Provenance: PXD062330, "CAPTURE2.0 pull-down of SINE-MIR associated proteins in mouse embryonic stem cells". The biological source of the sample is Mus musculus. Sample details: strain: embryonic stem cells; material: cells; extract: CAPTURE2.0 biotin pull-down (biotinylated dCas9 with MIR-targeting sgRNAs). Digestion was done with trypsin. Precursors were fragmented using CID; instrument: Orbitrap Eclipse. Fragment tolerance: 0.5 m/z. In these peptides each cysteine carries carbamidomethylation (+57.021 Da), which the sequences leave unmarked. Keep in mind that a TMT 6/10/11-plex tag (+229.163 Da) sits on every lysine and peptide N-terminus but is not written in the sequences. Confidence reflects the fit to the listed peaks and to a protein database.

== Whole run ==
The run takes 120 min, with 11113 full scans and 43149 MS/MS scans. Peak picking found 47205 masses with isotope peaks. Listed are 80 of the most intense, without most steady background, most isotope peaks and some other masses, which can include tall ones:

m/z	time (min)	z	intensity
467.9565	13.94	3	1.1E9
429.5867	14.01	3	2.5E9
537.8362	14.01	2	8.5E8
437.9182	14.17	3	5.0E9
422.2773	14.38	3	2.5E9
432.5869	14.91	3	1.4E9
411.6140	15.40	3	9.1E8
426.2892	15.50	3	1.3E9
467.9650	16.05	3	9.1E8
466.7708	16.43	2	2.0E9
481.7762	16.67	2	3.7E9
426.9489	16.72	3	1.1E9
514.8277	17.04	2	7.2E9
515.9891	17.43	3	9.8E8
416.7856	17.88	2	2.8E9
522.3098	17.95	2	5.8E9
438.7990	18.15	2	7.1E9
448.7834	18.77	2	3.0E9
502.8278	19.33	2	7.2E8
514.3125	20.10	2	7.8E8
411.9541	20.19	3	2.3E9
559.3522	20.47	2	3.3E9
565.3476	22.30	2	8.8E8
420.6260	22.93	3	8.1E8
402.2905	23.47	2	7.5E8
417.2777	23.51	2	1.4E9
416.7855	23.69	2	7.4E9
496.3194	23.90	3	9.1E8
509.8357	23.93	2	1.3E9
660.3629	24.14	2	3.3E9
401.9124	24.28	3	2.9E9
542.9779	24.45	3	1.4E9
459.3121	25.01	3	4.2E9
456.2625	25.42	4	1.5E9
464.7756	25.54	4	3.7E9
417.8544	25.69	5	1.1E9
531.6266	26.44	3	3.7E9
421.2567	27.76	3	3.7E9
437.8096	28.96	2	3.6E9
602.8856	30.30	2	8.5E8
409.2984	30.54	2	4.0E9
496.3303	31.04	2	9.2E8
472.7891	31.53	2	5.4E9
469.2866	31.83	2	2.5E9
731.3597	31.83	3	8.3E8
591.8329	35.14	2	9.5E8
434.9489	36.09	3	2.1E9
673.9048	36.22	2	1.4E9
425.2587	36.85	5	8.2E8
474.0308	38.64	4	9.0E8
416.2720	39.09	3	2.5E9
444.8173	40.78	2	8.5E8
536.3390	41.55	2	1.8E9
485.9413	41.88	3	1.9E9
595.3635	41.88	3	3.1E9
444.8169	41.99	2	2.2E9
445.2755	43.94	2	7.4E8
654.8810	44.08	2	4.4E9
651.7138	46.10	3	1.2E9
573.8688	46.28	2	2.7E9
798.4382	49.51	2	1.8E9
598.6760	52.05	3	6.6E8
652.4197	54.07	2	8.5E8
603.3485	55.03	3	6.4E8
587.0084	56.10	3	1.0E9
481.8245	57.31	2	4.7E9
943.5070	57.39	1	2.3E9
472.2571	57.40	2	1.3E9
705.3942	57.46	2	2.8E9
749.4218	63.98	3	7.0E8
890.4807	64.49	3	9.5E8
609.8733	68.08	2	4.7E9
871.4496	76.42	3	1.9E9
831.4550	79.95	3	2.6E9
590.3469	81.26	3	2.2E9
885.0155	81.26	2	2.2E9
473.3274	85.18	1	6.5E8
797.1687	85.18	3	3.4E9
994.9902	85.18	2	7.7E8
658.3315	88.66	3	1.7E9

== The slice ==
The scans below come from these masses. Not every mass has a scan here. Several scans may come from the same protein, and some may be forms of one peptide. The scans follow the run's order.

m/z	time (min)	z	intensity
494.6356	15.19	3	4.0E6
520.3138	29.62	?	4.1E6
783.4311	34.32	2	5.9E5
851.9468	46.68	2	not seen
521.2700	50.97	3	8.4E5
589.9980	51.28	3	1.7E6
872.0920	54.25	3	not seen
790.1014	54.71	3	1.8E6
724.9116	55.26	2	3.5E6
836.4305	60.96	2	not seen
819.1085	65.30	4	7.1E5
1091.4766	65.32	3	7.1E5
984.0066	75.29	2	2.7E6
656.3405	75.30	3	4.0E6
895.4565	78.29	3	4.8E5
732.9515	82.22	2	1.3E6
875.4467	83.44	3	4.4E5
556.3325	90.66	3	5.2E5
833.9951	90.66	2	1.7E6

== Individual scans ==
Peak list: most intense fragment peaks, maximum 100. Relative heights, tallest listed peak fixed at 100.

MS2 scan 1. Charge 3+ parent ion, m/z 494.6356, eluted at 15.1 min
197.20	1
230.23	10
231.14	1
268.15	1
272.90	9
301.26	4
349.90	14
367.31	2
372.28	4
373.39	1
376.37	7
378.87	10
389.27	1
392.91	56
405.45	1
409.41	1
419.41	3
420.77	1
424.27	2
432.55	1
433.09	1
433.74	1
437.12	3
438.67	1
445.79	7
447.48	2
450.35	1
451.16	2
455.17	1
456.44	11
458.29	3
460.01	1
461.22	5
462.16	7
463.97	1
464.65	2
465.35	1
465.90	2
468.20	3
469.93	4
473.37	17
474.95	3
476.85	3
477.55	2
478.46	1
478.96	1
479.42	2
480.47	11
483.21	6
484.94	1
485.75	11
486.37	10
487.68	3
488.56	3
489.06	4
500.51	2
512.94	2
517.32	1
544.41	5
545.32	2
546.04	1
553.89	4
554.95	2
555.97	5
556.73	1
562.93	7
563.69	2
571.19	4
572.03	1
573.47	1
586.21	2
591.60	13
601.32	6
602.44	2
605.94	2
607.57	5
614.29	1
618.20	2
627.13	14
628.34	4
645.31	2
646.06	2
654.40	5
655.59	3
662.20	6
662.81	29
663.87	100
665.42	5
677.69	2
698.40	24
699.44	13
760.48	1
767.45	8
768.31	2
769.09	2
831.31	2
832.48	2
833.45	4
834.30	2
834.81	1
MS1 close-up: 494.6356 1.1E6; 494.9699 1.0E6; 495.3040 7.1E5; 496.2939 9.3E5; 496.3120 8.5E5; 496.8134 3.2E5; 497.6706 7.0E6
Assigned peaks: [(376.37, "y1"), (544.41, "y3"), (272.90, "y3^2"), (601.32, "y4"), (698.40, "y5"), (349.90, "y5^2"), (456.44, "y7^2"), (555.97, "y9^2"), (591.60, "y10^2"), (372.28, "b2"), (571.19, "b4"), (392.91, "b6^2"), (469.93, "b8^2"), (553.89, "b10^2"), (767.45, "b6-NH3"), (545.32, "y3 13C"), (572.03, "b4 13C"), (602.44, "y4 13C"), (699.44, "y5 13C"), (768.31, "b6-NH3 13C")]
What it could be: {"AAQAGRPGPAK": "high, 99%"}
Protein: Serine/threonine-protein kinase VRK1 (Vrk1, Q80X41)

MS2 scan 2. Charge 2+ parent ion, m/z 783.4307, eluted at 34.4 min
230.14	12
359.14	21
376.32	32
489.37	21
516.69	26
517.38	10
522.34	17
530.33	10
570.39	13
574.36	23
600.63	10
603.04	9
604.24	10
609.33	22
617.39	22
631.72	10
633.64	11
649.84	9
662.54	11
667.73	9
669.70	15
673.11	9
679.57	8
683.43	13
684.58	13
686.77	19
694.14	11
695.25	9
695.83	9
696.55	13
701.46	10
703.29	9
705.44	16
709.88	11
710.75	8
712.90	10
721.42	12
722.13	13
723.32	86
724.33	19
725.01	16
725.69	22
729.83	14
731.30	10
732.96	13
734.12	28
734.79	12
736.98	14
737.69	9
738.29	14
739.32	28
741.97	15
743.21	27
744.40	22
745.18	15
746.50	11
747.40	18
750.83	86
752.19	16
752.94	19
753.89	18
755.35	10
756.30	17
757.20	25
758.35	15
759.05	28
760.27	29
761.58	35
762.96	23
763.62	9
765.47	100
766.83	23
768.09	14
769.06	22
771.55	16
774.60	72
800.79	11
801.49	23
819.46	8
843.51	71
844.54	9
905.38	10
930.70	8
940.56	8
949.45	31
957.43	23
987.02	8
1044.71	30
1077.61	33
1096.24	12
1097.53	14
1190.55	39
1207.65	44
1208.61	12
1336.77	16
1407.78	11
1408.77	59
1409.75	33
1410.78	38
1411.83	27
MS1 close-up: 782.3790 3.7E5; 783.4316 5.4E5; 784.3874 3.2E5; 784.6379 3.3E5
Assigned peaks: [(376.32, "y1"), (489.37, "y2"), (617.39, "y3"), (746.50, "y4"), (843.51, "y5"), (957.43, "y6"), (1044.71, "y7"), (1207.65, "y8"), (359.14, "b1"), (522.34, "b2"), (609.33, "b3"), (723.32, "b4"), (949.45, "b6"), (1077.61, "b7"), (1190.55, "b8"), (940.56, "y6-NH3"), (774.60, "p-H2O^2"), (724.33, "b4 13C"), (844.54, "y5 13C"), (1208.61, "y8 13C")]
What it could be: {"EYSNPEQIK": "high, 99%"}
Protein: Chromodomain-helicase-DNA-binding protein 1 (Chd1, P40201)

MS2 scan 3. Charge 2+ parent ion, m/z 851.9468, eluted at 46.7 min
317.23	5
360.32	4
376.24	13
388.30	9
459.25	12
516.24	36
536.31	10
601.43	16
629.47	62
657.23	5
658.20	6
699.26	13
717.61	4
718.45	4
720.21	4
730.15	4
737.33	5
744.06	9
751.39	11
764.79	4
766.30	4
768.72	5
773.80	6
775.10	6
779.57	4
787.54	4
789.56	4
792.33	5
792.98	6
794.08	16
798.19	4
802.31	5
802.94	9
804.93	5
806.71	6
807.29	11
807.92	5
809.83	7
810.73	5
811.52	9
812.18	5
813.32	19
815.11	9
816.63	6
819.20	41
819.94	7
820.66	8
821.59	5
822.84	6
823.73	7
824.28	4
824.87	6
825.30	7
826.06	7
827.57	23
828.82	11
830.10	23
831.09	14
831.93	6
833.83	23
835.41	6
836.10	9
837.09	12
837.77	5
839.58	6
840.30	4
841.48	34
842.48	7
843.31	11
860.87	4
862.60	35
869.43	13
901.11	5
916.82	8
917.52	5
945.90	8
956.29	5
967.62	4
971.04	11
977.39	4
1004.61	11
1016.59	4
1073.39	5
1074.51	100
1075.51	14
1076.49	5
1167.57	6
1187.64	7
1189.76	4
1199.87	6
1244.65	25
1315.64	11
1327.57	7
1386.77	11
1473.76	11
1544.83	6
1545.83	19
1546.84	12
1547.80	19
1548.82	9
Assigned peaks: [(376.24, "y1"), (536.31, "y2"), (699.26, "y3"), (862.60, "y4"), (977.39, "y5"), (1074.51, "y6"), (1187.64, "y7"), (1244.65, "y8"), (1315.64, "y9"), (1386.77, "y10"), (317.23, "b1"), (388.30, "b2"), (459.25, "b3"), (516.24, "b4"), (629.47, "b5"), (841.48, "b7"), (1004.61, "b8"), (1167.57, "b9"), (1327.57, "b10"), (360.32, "a2"), (601.43, "a5"), (842.48, "b7 13C"), (1075.51, "y6 13C")]
What it could be: {"SAAGLPDYYCK": "high, 99%"}
Protein: Chromodomain-helicase-DNA-binding protein 1 (Chd1, P40201)

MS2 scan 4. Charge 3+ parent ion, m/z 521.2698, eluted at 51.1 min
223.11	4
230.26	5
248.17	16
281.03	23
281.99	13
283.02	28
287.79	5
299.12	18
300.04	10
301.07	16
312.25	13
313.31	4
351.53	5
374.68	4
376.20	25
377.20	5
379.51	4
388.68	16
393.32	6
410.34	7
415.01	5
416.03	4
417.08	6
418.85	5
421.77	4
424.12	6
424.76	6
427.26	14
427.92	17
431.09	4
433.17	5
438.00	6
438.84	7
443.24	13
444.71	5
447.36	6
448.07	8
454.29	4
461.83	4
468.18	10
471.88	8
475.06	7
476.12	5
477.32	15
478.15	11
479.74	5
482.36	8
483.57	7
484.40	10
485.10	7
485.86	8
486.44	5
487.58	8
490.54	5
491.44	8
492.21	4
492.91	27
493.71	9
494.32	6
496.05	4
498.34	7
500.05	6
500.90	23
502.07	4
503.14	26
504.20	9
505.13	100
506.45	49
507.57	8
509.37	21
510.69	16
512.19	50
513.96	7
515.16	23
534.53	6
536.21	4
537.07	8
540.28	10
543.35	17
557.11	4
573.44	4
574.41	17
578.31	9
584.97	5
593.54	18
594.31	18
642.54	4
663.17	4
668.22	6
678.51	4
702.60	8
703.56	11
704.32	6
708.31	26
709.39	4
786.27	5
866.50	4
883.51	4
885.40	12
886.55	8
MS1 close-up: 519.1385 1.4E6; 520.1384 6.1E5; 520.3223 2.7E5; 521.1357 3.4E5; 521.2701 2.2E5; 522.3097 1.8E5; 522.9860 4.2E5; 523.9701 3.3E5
Assigned peaks: [(312.25, "y2"), (427.26, "y3"), (540.28, "y4"), (427.92, "y6^2"), (393.32, "b1"), (506.45, "b2"), (593.54, "b3"), (708.31, "b4"), (512.19, "b6^2"), (507.57, "b2 13C"), (709.39, "b4 13C")]
What it could be: {"YLSDWQLDHR": "fairly high, 90%"}
Protein: Chromodomain-helicase-DNA-binding protein 1 (Chd1, P40201)

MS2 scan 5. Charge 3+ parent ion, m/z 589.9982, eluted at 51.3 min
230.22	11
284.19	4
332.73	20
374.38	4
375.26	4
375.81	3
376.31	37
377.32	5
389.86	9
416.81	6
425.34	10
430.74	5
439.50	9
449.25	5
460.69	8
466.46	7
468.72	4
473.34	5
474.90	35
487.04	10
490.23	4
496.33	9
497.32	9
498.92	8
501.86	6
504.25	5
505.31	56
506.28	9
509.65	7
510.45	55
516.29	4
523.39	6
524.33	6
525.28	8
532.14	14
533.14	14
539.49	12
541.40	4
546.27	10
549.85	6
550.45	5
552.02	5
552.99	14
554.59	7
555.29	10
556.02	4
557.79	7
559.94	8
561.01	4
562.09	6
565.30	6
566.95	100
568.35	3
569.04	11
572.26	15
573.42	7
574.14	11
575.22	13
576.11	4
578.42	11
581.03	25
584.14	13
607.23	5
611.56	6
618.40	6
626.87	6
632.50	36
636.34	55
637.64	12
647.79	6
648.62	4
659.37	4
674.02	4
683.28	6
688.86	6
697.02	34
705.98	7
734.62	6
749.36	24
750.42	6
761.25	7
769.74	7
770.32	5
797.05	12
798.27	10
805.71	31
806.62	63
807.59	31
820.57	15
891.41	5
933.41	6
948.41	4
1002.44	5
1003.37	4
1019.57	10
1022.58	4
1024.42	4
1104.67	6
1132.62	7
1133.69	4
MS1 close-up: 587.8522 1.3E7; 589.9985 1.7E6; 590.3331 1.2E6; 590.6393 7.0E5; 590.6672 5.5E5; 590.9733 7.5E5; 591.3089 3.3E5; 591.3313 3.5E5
Assigned peaks: [(376.31, "y1"), (505.31, "y2"), (636.34, "y3"), (749.36, "y4"), (820.57, "y5"), (891.41, "y6"), (1104.67, "y8"), (552.99, "y8^2"), (332.73, "b3^2"), (389.86, "b4^2"), (439.50, "b5^2"), (948.41, "b6"), (474.90, "b6^2"), (1019.57, "b7"), (510.45, "b7^2"), (1132.62, "b8"), (566.95, "b8^2"), (632.50, "b9^2"), (697.02, "b10^2"), (584.14, "p-H2O^3"), (377.32, "y1 13C"), (506.28, "y2 13C"), (1133.69, "b8 13C")]
What it could be: {"YRDNVAALMEK": "high, 99%"}
Protein: Serine/threonine-protein kinase VRK1 (Vrk1, Q80X41)

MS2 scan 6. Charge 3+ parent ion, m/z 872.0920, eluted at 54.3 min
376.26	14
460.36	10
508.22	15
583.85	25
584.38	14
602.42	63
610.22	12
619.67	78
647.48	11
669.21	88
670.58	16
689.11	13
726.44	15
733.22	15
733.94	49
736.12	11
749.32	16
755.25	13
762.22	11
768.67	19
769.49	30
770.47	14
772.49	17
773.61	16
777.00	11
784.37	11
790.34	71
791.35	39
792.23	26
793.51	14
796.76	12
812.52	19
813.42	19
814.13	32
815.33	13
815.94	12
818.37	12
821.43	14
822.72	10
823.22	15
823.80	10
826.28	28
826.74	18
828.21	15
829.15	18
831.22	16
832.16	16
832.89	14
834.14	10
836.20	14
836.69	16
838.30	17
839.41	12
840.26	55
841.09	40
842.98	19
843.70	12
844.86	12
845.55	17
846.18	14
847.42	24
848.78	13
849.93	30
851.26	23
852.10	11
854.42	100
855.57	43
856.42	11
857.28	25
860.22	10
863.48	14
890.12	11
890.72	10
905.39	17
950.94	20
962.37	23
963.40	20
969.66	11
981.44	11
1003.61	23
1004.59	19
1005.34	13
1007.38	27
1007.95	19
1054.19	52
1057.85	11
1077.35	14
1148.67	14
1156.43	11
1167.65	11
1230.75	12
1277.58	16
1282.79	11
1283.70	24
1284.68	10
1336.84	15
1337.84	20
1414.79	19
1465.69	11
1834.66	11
Assigned peaks: [(508.22, "y4"), (790.34, "y7"), (905.39, "y8"), (962.37, "y9"), (1077.35, "y10"), (1277.58, "y12"), (689.11, "y13^2"), (1003.61, "b9"), (1336.84, "b12"), (669.21, "b12^2"), (1465.69, "b13"), (826.74, "b15^2"), (1148.67, "b10-H2O or y11"), (791.35, "y7 13C"), (1004.59, "b9 13C")]
What it could be: {"GATGATTTIYAVEADGDPNAGFER selected as M+1": "fairly high, 90%"}
Protein: Chromodomain-helicase-DNA-binding protein 1 (Chd1, P40201)

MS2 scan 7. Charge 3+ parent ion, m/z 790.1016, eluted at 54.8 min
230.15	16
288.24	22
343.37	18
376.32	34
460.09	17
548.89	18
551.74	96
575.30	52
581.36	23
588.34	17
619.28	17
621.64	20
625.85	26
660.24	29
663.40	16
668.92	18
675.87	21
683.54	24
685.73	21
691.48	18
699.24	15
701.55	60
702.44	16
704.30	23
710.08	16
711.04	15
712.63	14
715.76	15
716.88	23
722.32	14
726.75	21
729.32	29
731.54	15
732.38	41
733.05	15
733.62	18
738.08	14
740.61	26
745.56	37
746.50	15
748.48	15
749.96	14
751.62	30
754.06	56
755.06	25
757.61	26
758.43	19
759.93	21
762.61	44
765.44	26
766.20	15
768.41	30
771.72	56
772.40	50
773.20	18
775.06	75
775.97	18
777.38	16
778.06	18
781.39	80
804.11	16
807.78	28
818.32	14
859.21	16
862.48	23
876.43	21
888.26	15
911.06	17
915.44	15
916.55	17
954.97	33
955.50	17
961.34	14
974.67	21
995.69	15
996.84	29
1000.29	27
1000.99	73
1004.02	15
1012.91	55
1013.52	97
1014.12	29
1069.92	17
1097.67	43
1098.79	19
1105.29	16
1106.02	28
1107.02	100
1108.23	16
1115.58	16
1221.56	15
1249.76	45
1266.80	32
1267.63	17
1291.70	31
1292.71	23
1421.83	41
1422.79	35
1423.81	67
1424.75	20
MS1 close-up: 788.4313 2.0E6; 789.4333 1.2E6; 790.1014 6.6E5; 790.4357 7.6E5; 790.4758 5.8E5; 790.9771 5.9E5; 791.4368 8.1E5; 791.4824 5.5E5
Assigned peaks: [(376.32, "y1"), (619.28, "y4"), (862.48, "y6"), (1266.80, "y10"), (691.48, "y11^2"), (954.97, "y14^2"), (1012.91, "y15^2"), (460.09, "b2"), (1249.76, "b7"), (668.92, "b8^2"), (754.06, "b10^2"), (1267.63, "y10 13C")]
What it could be: {"DDGKLDFSAVENGSVK": "high, 99%"}
Protein: Serine/threonine-protein kinase VRK1 (Vrk1, Q80X41)

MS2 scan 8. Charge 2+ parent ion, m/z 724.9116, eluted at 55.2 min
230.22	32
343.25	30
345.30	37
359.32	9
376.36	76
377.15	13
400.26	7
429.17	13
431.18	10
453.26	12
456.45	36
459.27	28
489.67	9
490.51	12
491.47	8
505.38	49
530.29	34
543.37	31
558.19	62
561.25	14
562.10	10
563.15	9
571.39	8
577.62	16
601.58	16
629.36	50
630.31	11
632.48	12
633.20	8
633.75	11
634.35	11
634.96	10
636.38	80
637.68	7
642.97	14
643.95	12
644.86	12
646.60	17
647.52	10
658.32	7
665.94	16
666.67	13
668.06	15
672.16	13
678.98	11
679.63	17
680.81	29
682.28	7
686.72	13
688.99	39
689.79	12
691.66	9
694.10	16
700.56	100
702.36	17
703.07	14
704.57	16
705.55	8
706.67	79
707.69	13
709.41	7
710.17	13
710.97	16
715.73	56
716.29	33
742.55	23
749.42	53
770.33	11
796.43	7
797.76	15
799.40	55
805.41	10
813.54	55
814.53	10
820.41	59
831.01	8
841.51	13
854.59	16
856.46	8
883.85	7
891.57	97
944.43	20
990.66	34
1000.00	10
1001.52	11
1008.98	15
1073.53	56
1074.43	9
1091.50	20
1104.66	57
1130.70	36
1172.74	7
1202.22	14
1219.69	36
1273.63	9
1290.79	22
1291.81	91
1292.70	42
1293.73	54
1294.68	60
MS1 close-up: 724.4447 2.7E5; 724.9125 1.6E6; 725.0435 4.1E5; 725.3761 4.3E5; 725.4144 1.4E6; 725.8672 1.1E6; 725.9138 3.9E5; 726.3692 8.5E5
Against scan 5, this peptide measures about 319.16 Da lighter. Shared peaks include that scan's y1, y2, y3, y4, y5, y6 and y8. Moved by the same mass: that scan's b6 to 629.36 (b4 here), b7 to 700.56 (b5 here), b8 to 813.54 (b6 here).
Assigned peaks: [(376.36, "y1"), (505.38, "y2"), (636.38, "y3"), (749.42, "y4"), (820.41, "y5"), (891.57, "y6"), (990.66, "y7"), (1104.66, "y8"), (345.30, "b1"), (459.27, "b2"), (558.19, "b3"), (629.36, "b4"), (700.56, "b5"), (813.54, "b6"), (1073.53, "b8"), (359.32, "y1-NH3"), (682.28, "b5-H2O"), (796.43, "b6-NH3"), (530.29, "a3"), (715.73, "p-H2O^2"), (630.31, "b4 13C"), (814.53, "b6 13C"), (1074.43, "b8 13C")]
What it could be: {"DNVAALMEK": "high, 99%"}
Protein: Serine/threonine-protein kinase VRK1 (Vrk1, Q80X41)

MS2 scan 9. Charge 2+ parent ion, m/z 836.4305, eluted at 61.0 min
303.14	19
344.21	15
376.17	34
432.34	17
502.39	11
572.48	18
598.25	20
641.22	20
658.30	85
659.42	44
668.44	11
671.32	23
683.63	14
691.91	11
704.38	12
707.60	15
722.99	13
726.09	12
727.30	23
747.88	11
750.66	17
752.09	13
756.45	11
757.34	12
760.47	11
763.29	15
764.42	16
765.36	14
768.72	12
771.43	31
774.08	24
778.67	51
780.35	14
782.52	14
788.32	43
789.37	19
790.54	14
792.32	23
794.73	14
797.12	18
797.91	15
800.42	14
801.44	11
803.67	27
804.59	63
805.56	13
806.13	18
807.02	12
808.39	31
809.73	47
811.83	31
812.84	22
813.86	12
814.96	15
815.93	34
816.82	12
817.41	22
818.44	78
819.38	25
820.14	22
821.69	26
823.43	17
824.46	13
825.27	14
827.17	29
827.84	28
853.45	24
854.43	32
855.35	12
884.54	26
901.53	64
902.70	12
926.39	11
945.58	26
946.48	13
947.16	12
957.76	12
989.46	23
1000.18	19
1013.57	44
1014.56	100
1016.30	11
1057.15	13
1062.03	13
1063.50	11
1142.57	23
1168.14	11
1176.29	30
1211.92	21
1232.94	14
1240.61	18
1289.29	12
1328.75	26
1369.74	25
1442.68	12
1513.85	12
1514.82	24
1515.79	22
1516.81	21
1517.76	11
Assigned peaks: [(303.14, "y2"), (432.34, "y3"), (658.30, "y5"), (771.43, "y6"), (884.54, "y7"), (1013.57, "y8"), (1142.57, "y9"), (1328.75, "y10"), (344.21, "b1"), (788.32, "b4"), (901.53, "b5"), (1014.56, "b6"), (1240.61, "b8"), (1369.74, "b9"), (502.39, "a2"), (760.47, "a4"), (789.37, "b4 13C"), (902.70, "b5 13C")]
What it could be: {"NWEEIIPEEQR": "high, 99%"}
Protein: Chromodomain-helicase-DNA-binding protein 1 (Chd1, P40201)

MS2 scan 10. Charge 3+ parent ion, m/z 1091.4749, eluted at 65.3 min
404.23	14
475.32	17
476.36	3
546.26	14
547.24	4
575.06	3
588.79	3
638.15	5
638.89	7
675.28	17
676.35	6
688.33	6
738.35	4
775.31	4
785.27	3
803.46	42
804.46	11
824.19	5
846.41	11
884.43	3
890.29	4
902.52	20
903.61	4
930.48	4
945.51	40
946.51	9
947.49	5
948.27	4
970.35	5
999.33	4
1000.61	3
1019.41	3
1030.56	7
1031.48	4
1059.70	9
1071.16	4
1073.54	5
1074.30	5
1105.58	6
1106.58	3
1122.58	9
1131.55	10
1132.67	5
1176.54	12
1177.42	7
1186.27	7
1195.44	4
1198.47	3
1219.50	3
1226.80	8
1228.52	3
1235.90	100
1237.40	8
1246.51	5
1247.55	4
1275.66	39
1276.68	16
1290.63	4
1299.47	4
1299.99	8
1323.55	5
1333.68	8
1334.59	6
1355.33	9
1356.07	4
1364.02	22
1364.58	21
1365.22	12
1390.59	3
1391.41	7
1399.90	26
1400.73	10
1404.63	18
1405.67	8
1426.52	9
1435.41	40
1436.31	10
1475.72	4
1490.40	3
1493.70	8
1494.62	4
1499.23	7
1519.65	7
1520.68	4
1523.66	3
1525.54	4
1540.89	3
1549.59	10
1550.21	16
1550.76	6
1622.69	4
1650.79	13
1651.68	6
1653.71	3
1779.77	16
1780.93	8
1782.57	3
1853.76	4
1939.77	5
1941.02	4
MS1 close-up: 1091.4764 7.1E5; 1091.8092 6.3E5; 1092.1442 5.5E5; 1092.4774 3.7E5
Assigned peaks: [(404.23, "y3"), (475.32, "y4"), (546.26, "y5"), (675.28, "y6"), (803.46, "y7"), (902.52, "y8"), (1030.56, "y9"), (1131.55, "y10"), (1333.68, "y12"), (1493.70, "y13"), (1622.69, "y14"), (999.33, "y17^2"), (688.33, "b4"), (775.31, "b5"), (846.41, "b6"), (945.51, "b7"), (1105.58, "b8"), (1176.54, "b9"), (1275.66, "b10"), (1404.63, "b11"), (1519.65, "b12"), (1650.79, "b13"), (1779.77, "b14"), (1939.77, "b15"), (1235.90, "b20^2"), (1364.02, "b22^2"), (1399.90, "b23^2"), (1435.41, "b24^2"), (1499.23, "b25^2"), (1549.59, "b26^2"), (884.43, "y8-H2O"), (1228.52, "y11-H2O"), (1226.80, "b20-H2O^2"), (1290.63, "b21-H2O^2"), (1355.33, "b22-H2O^2"), (1390.59, "b23-H2O^2"), (476.36, "y4 13C"), (547.24, "y5 13C"), (676.35, "y6 13C"), (804.46, "y7 13C"), (903.61, "y8 13C"), (946.51, "b7 13C"), (1031.48, "y9 13C"), (1106.58, "b8 13C"), (1132.67, "y10 13C"), (1177.42, "b9 13C"), (1276.68, "b10 13C"), (1334.59, "y12 13C"), (1405.67, "b11 13C"), (1494.62, "y13 13C"), (1520.68, "b12 13C"), (1651.68, "b13 13C"), (1780.93, "b14 13C")]
What it could be: {"EAEESAVCAVEDMECSDTQVQEAAQTR": "high, 99%"}
Protein: Serine/threonine-protein kinase VRK1 (Vrk1, Q80X41)

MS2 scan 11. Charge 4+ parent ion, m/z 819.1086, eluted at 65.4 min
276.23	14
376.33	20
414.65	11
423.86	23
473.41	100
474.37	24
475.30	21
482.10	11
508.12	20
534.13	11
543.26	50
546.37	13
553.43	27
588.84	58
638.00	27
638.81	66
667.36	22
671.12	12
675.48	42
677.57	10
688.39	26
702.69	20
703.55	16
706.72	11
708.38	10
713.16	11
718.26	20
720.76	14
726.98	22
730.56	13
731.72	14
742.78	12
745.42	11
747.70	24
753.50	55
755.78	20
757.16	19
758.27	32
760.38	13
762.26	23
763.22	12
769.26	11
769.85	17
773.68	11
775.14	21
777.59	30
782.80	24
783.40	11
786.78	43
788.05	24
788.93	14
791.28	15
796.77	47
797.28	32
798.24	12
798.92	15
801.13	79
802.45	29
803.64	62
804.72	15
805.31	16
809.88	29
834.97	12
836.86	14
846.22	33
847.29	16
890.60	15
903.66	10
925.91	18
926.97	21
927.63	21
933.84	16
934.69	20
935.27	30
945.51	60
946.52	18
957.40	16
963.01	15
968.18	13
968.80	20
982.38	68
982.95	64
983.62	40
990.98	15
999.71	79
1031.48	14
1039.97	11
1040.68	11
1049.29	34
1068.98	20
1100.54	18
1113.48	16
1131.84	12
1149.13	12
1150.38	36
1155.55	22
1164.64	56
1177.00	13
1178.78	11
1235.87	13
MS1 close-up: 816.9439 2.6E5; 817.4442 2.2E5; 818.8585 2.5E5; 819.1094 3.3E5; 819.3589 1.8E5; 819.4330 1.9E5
Assigned peaks: [(276.23, "y2"), (546.37, "y5"), (675.48, "y6"), (803.64, "y7"), (747.70, "y13^2"), (935.27, "y16^2"), (999.71, "y17^2"), (1049.29, "y18^2"), (1164.64, "y20^2"), (688.39, "b4"), (945.51, "b7"), (890.60, "b14^2"), (1235.87, "b20^2"), (804.72, "y7 13C"), (946.52, "b7 13C")]
What it could be: {"EAEESAVCAVEDMECSDTQVQEAAQTR selected as M+1": "high, 98%"}
Protein: Serine/threonine-protein kinase VRK1 (Vrk1, Q80X41)

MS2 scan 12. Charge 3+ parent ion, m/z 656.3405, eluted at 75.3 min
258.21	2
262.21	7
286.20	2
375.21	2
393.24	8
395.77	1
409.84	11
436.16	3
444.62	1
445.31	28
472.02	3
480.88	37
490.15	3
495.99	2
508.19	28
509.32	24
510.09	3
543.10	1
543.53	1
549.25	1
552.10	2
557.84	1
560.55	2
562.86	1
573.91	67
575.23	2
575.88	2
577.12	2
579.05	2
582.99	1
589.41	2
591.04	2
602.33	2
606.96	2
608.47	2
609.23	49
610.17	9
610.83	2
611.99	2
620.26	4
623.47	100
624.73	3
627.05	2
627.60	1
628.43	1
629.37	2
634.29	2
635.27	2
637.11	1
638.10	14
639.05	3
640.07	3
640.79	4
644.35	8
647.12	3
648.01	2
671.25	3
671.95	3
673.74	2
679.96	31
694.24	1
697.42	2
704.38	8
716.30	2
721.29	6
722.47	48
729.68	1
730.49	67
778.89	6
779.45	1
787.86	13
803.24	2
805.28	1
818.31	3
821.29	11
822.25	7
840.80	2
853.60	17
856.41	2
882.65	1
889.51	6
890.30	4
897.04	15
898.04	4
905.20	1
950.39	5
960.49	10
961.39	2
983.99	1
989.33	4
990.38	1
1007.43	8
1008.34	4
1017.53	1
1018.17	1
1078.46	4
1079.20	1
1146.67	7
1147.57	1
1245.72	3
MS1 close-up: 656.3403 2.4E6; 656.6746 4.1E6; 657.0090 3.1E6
Assigned peaks: [(262.21, "y2"), (393.24, "y3"), (508.19, "y4"), (609.23, "y5"), (722.47, "y6"), (821.29, "y7"), (950.39, "y8"), (1007.43, "y9"), (1078.46, "y10"), (575.23, "y11^2"), (818.31, "b5"), (409.84, "b5^2"), (889.51, "b6"), (445.31, "b6^2"), (960.49, "b7"), (480.88, "b7^2"), (1146.67, "b9"), (573.91, "b9^2"), (1245.72, "b10"), (623.47, "b10^2"), (679.96, "b11^2"), (730.49, "b12^2"), (787.86, "b13^2"), (853.60, "b14^2"), (897.04, "b15^2"), (375.21, "y3-H2O"), (490.15, "y4-H2O"), (778.89, "b13-H2O^2"), (610.17, "y5 13C"), (822.25, "y7 13C"), (961.39, "b7 13C"), (1008.34, "y9 13C"), (1147.57, "b9 13C")]
What it could be: {"LAEQFAAGEVLTDMSR": "high, 99%"}
Protein: Serine/threonine-protein kinase VRK1 (Vrk1, Q80X41)

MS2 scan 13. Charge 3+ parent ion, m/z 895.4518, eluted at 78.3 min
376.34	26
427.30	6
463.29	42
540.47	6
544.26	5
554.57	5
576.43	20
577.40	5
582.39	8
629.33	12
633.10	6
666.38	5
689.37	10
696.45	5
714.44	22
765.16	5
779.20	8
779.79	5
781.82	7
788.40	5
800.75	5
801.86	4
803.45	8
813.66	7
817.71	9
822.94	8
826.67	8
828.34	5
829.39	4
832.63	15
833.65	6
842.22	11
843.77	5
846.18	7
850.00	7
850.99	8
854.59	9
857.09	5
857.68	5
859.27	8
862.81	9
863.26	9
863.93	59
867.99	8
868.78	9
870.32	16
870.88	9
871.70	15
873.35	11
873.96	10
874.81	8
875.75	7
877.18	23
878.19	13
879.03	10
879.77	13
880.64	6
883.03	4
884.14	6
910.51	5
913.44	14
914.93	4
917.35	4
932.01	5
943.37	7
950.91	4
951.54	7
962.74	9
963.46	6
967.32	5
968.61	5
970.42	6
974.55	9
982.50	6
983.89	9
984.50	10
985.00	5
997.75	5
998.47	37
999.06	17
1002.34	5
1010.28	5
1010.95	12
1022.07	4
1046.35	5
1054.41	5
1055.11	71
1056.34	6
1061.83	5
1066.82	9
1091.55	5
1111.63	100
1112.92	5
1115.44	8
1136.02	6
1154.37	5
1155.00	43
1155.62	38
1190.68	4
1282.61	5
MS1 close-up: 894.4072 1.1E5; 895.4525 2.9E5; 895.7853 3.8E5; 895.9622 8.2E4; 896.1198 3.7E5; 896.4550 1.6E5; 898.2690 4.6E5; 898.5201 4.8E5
Assigned peaks: [(376.34, "y1"), (463.29, "y2"), (576.43, "y3"), (689.37, "y4"), (817.71, "y6"), (544.26, "b2"), (714.44, "b4"), (974.55, "b6"), (1190.68, "b8"), (877.18, "b12^2"), (998.47, "b15^2"), (1055.11, "b16^2"), (1111.63, "b17^2"), (1155.00, "b18^2"), (696.45, "b4-H2O"), (577.40, "y3 13C")]
What it could be: {"WQGLPYSECSWEDGALISK": "fairly high, 90%"}
Protein: Chromodomain-helicase-DNA-binding protein 1 (Chd1, P40201)

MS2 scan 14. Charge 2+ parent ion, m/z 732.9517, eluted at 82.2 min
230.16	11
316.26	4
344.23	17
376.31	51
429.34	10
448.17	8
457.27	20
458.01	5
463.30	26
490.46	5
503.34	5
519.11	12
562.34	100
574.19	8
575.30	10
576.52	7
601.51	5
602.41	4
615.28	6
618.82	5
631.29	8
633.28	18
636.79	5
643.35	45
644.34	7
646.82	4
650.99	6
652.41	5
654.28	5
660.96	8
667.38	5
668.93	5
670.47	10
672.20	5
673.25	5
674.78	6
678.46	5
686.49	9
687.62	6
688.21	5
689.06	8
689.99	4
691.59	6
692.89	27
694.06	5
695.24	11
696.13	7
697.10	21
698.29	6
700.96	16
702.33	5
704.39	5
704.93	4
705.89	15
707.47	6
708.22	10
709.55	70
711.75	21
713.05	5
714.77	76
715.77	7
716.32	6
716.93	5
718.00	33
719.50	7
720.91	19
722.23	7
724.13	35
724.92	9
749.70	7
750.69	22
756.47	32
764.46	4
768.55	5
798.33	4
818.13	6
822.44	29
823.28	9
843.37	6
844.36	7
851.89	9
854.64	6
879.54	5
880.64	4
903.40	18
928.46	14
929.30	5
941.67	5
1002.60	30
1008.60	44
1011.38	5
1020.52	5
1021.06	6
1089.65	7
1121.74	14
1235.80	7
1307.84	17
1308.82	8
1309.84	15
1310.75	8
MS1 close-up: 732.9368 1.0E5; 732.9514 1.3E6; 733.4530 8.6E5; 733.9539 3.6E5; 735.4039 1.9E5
Assigned peaks: [(376.31, "y1"), (463.30, "y2"), (562.34, "y3"), (709.55, "y4"), (822.44, "y5"), (1008.60, "y6"), (1121.74, "y7"), (344.23, "b1"), (457.27, "b2"), (643.35, "b3"), (756.47, "b4"), (903.40, "b5"), (1002.60, "b6"), (1089.65, "b7"), (316.26, "a1"), (429.34, "a2"), (615.28, "a3"), (724.13, "p-H2O^2"), (644.34, "b3 13C"), (823.28, "y5 13C")]
What it could be: {"NLWIFVSK": "high, 99%"}
Protein: Chromodomain-helicase-DNA-binding protein 1 (Chd1, P40201) (or a close relative)

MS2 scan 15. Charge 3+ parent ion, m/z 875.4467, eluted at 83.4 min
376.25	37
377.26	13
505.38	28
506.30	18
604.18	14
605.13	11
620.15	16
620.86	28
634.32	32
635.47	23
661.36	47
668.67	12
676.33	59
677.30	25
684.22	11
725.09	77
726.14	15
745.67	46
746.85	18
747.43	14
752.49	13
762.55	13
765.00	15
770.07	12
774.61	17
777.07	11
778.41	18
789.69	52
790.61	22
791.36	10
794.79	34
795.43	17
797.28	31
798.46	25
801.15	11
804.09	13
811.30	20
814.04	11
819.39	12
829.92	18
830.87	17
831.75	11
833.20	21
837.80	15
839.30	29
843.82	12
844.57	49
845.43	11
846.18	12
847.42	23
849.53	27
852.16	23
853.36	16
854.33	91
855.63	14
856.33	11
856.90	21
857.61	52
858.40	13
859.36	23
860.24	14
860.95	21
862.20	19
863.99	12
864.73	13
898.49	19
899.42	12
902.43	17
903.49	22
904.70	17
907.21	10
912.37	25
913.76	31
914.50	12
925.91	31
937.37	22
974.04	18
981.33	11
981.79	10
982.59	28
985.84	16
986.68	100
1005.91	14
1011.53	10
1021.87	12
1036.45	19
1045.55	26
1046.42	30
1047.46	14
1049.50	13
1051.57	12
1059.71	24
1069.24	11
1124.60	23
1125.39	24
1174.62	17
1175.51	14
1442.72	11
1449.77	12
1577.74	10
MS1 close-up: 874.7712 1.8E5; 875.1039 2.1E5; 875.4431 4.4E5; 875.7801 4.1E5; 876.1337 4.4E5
Assigned peaks: [(376.25, "y3"), (661.36, "y6"), (774.61, "y7"), (937.37, "y8"), (1036.45, "y9"), (1045.55, "b7"), (745.67, "b11^2"), (794.79, "b12^2"), (844.57, "b13^2"), (925.91, "b14^2"), (982.59, "b15^2"), (604.18, "y11^2 or y5"), (377.26, "y3 13C")]
What it could be: {"EIQTWASQMNAVVYLGDINSR": "fairly high, 90%"}
Protein: Chromodomain-helicase-DNA-binding protein 1 (Chd1, P40201)

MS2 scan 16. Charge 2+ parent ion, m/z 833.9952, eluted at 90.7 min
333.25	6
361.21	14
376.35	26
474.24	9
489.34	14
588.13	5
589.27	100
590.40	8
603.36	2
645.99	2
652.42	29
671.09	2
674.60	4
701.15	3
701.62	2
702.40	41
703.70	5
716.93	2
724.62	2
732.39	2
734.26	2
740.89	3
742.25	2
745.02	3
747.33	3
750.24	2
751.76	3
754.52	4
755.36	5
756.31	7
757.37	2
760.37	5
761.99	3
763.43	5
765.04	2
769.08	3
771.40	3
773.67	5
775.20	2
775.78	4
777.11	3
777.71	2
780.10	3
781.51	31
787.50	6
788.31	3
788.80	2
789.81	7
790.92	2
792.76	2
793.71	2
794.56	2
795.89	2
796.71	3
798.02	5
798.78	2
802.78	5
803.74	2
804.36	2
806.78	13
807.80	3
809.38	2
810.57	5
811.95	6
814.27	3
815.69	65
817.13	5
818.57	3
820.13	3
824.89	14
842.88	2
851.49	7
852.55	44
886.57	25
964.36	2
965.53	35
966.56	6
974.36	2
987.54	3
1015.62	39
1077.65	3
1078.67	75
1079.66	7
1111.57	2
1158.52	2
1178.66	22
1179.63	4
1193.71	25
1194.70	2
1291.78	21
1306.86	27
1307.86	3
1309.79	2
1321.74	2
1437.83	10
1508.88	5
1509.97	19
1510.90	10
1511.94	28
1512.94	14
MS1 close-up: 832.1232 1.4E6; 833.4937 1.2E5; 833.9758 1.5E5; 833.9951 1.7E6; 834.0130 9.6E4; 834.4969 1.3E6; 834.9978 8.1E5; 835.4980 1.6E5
Assigned peaks: [(376.35, "y1"), (489.34, "y2"), (652.42, "y3"), (781.51, "y4"), (852.55, "y5"), (965.53, "y6"), (1078.67, "y7"), (1193.71, "y8"), (1306.86, "y9"), (361.21, "b1"), (474.24, "b2"), (589.27, "b3"), (702.40, "b4"), (815.69, "b5"), (886.57, "b6"), (1015.62, "b7"), (1178.66, "b8"), (1291.78, "b9"), (763.43, "y4-H2O"), (333.25, "a1"), (787.50, "a5"), (987.54, "a7"), (824.89, "p-H2O^2"), (590.40, "b3 13C"), (966.56, "y6 13C"), (1079.66, "y7 13C"), (1179.63, "b8 13C"), (1194.70, "y8 13C"), (1307.86, "y9 13C")]
What it could be: {"MLDILAEYLK": "high, 99%"}
Protein: Chromodomain-helicase-DNA-binding protein 1 (Chd1, P40201)

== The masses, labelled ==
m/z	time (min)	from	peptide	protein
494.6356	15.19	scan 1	AAQAGRPGPAK	Vrk1
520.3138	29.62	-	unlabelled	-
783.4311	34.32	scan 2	EYSNPEQIK	Chd1
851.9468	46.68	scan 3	SAAGLPDYYCK	Chd1
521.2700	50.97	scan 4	YLSDWQLDHR	Chd1
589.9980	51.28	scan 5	YRDNVAALMEK	Vrk1
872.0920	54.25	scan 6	GATGATTTIYAVEADGDPNAGFER selected as M+1	Chd1
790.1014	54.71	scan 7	DDGKLDFSAVENGSVK	Vrk1
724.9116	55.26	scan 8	DNVAALMEK	Vrk1
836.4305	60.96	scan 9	NWEEIIPEEQR	Chd1
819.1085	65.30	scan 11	EAEESAVCAVEDMECSDTQVQEAAQTR selected as M+1	Vrk1
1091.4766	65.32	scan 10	EAEESAVCAVEDMECSDTQVQEAAQTR	Vrk1
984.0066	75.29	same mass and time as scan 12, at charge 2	LAEQFAAGEVLTDMSR	Vrk1
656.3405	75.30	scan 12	LAEQFAAGEVLTDMSR	Vrk1
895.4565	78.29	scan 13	WQGLPYSECSWEDGALISK	Chd1
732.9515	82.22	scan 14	NLWIFVSK	Chd1 (or a close relative)
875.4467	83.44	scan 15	EIQTWASQMNAVVYLGDINSR	Chd1
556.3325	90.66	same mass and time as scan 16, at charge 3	MLDILAEYLK	Chd1
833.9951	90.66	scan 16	MLDILAEYLK	Chd1

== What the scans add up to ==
- Scans 1, 5, 7, 8, 10, 11 and 12: 6 peptides of Serine/threonine-protein kinase VRK1 (Vrk1, Q80X41). These scans cover residues 6-16, 19-34, 278-288, 335-350 and 361-387 of its 440 residues.
- Scans 2, 3, 4, 6, 9, 13, 14, 15 and 16: 9 peptides of Chromodomain-helicase-DNA-binding protein 1 (Chd1, P40201). These scans cover residues 284-307, 400-429, 546-566, 814-823, 1040-1050, 1464-1472, 1477-1484 and 1661-1670 of its 1711 residues. 1 of the peptides could also come from a close relative.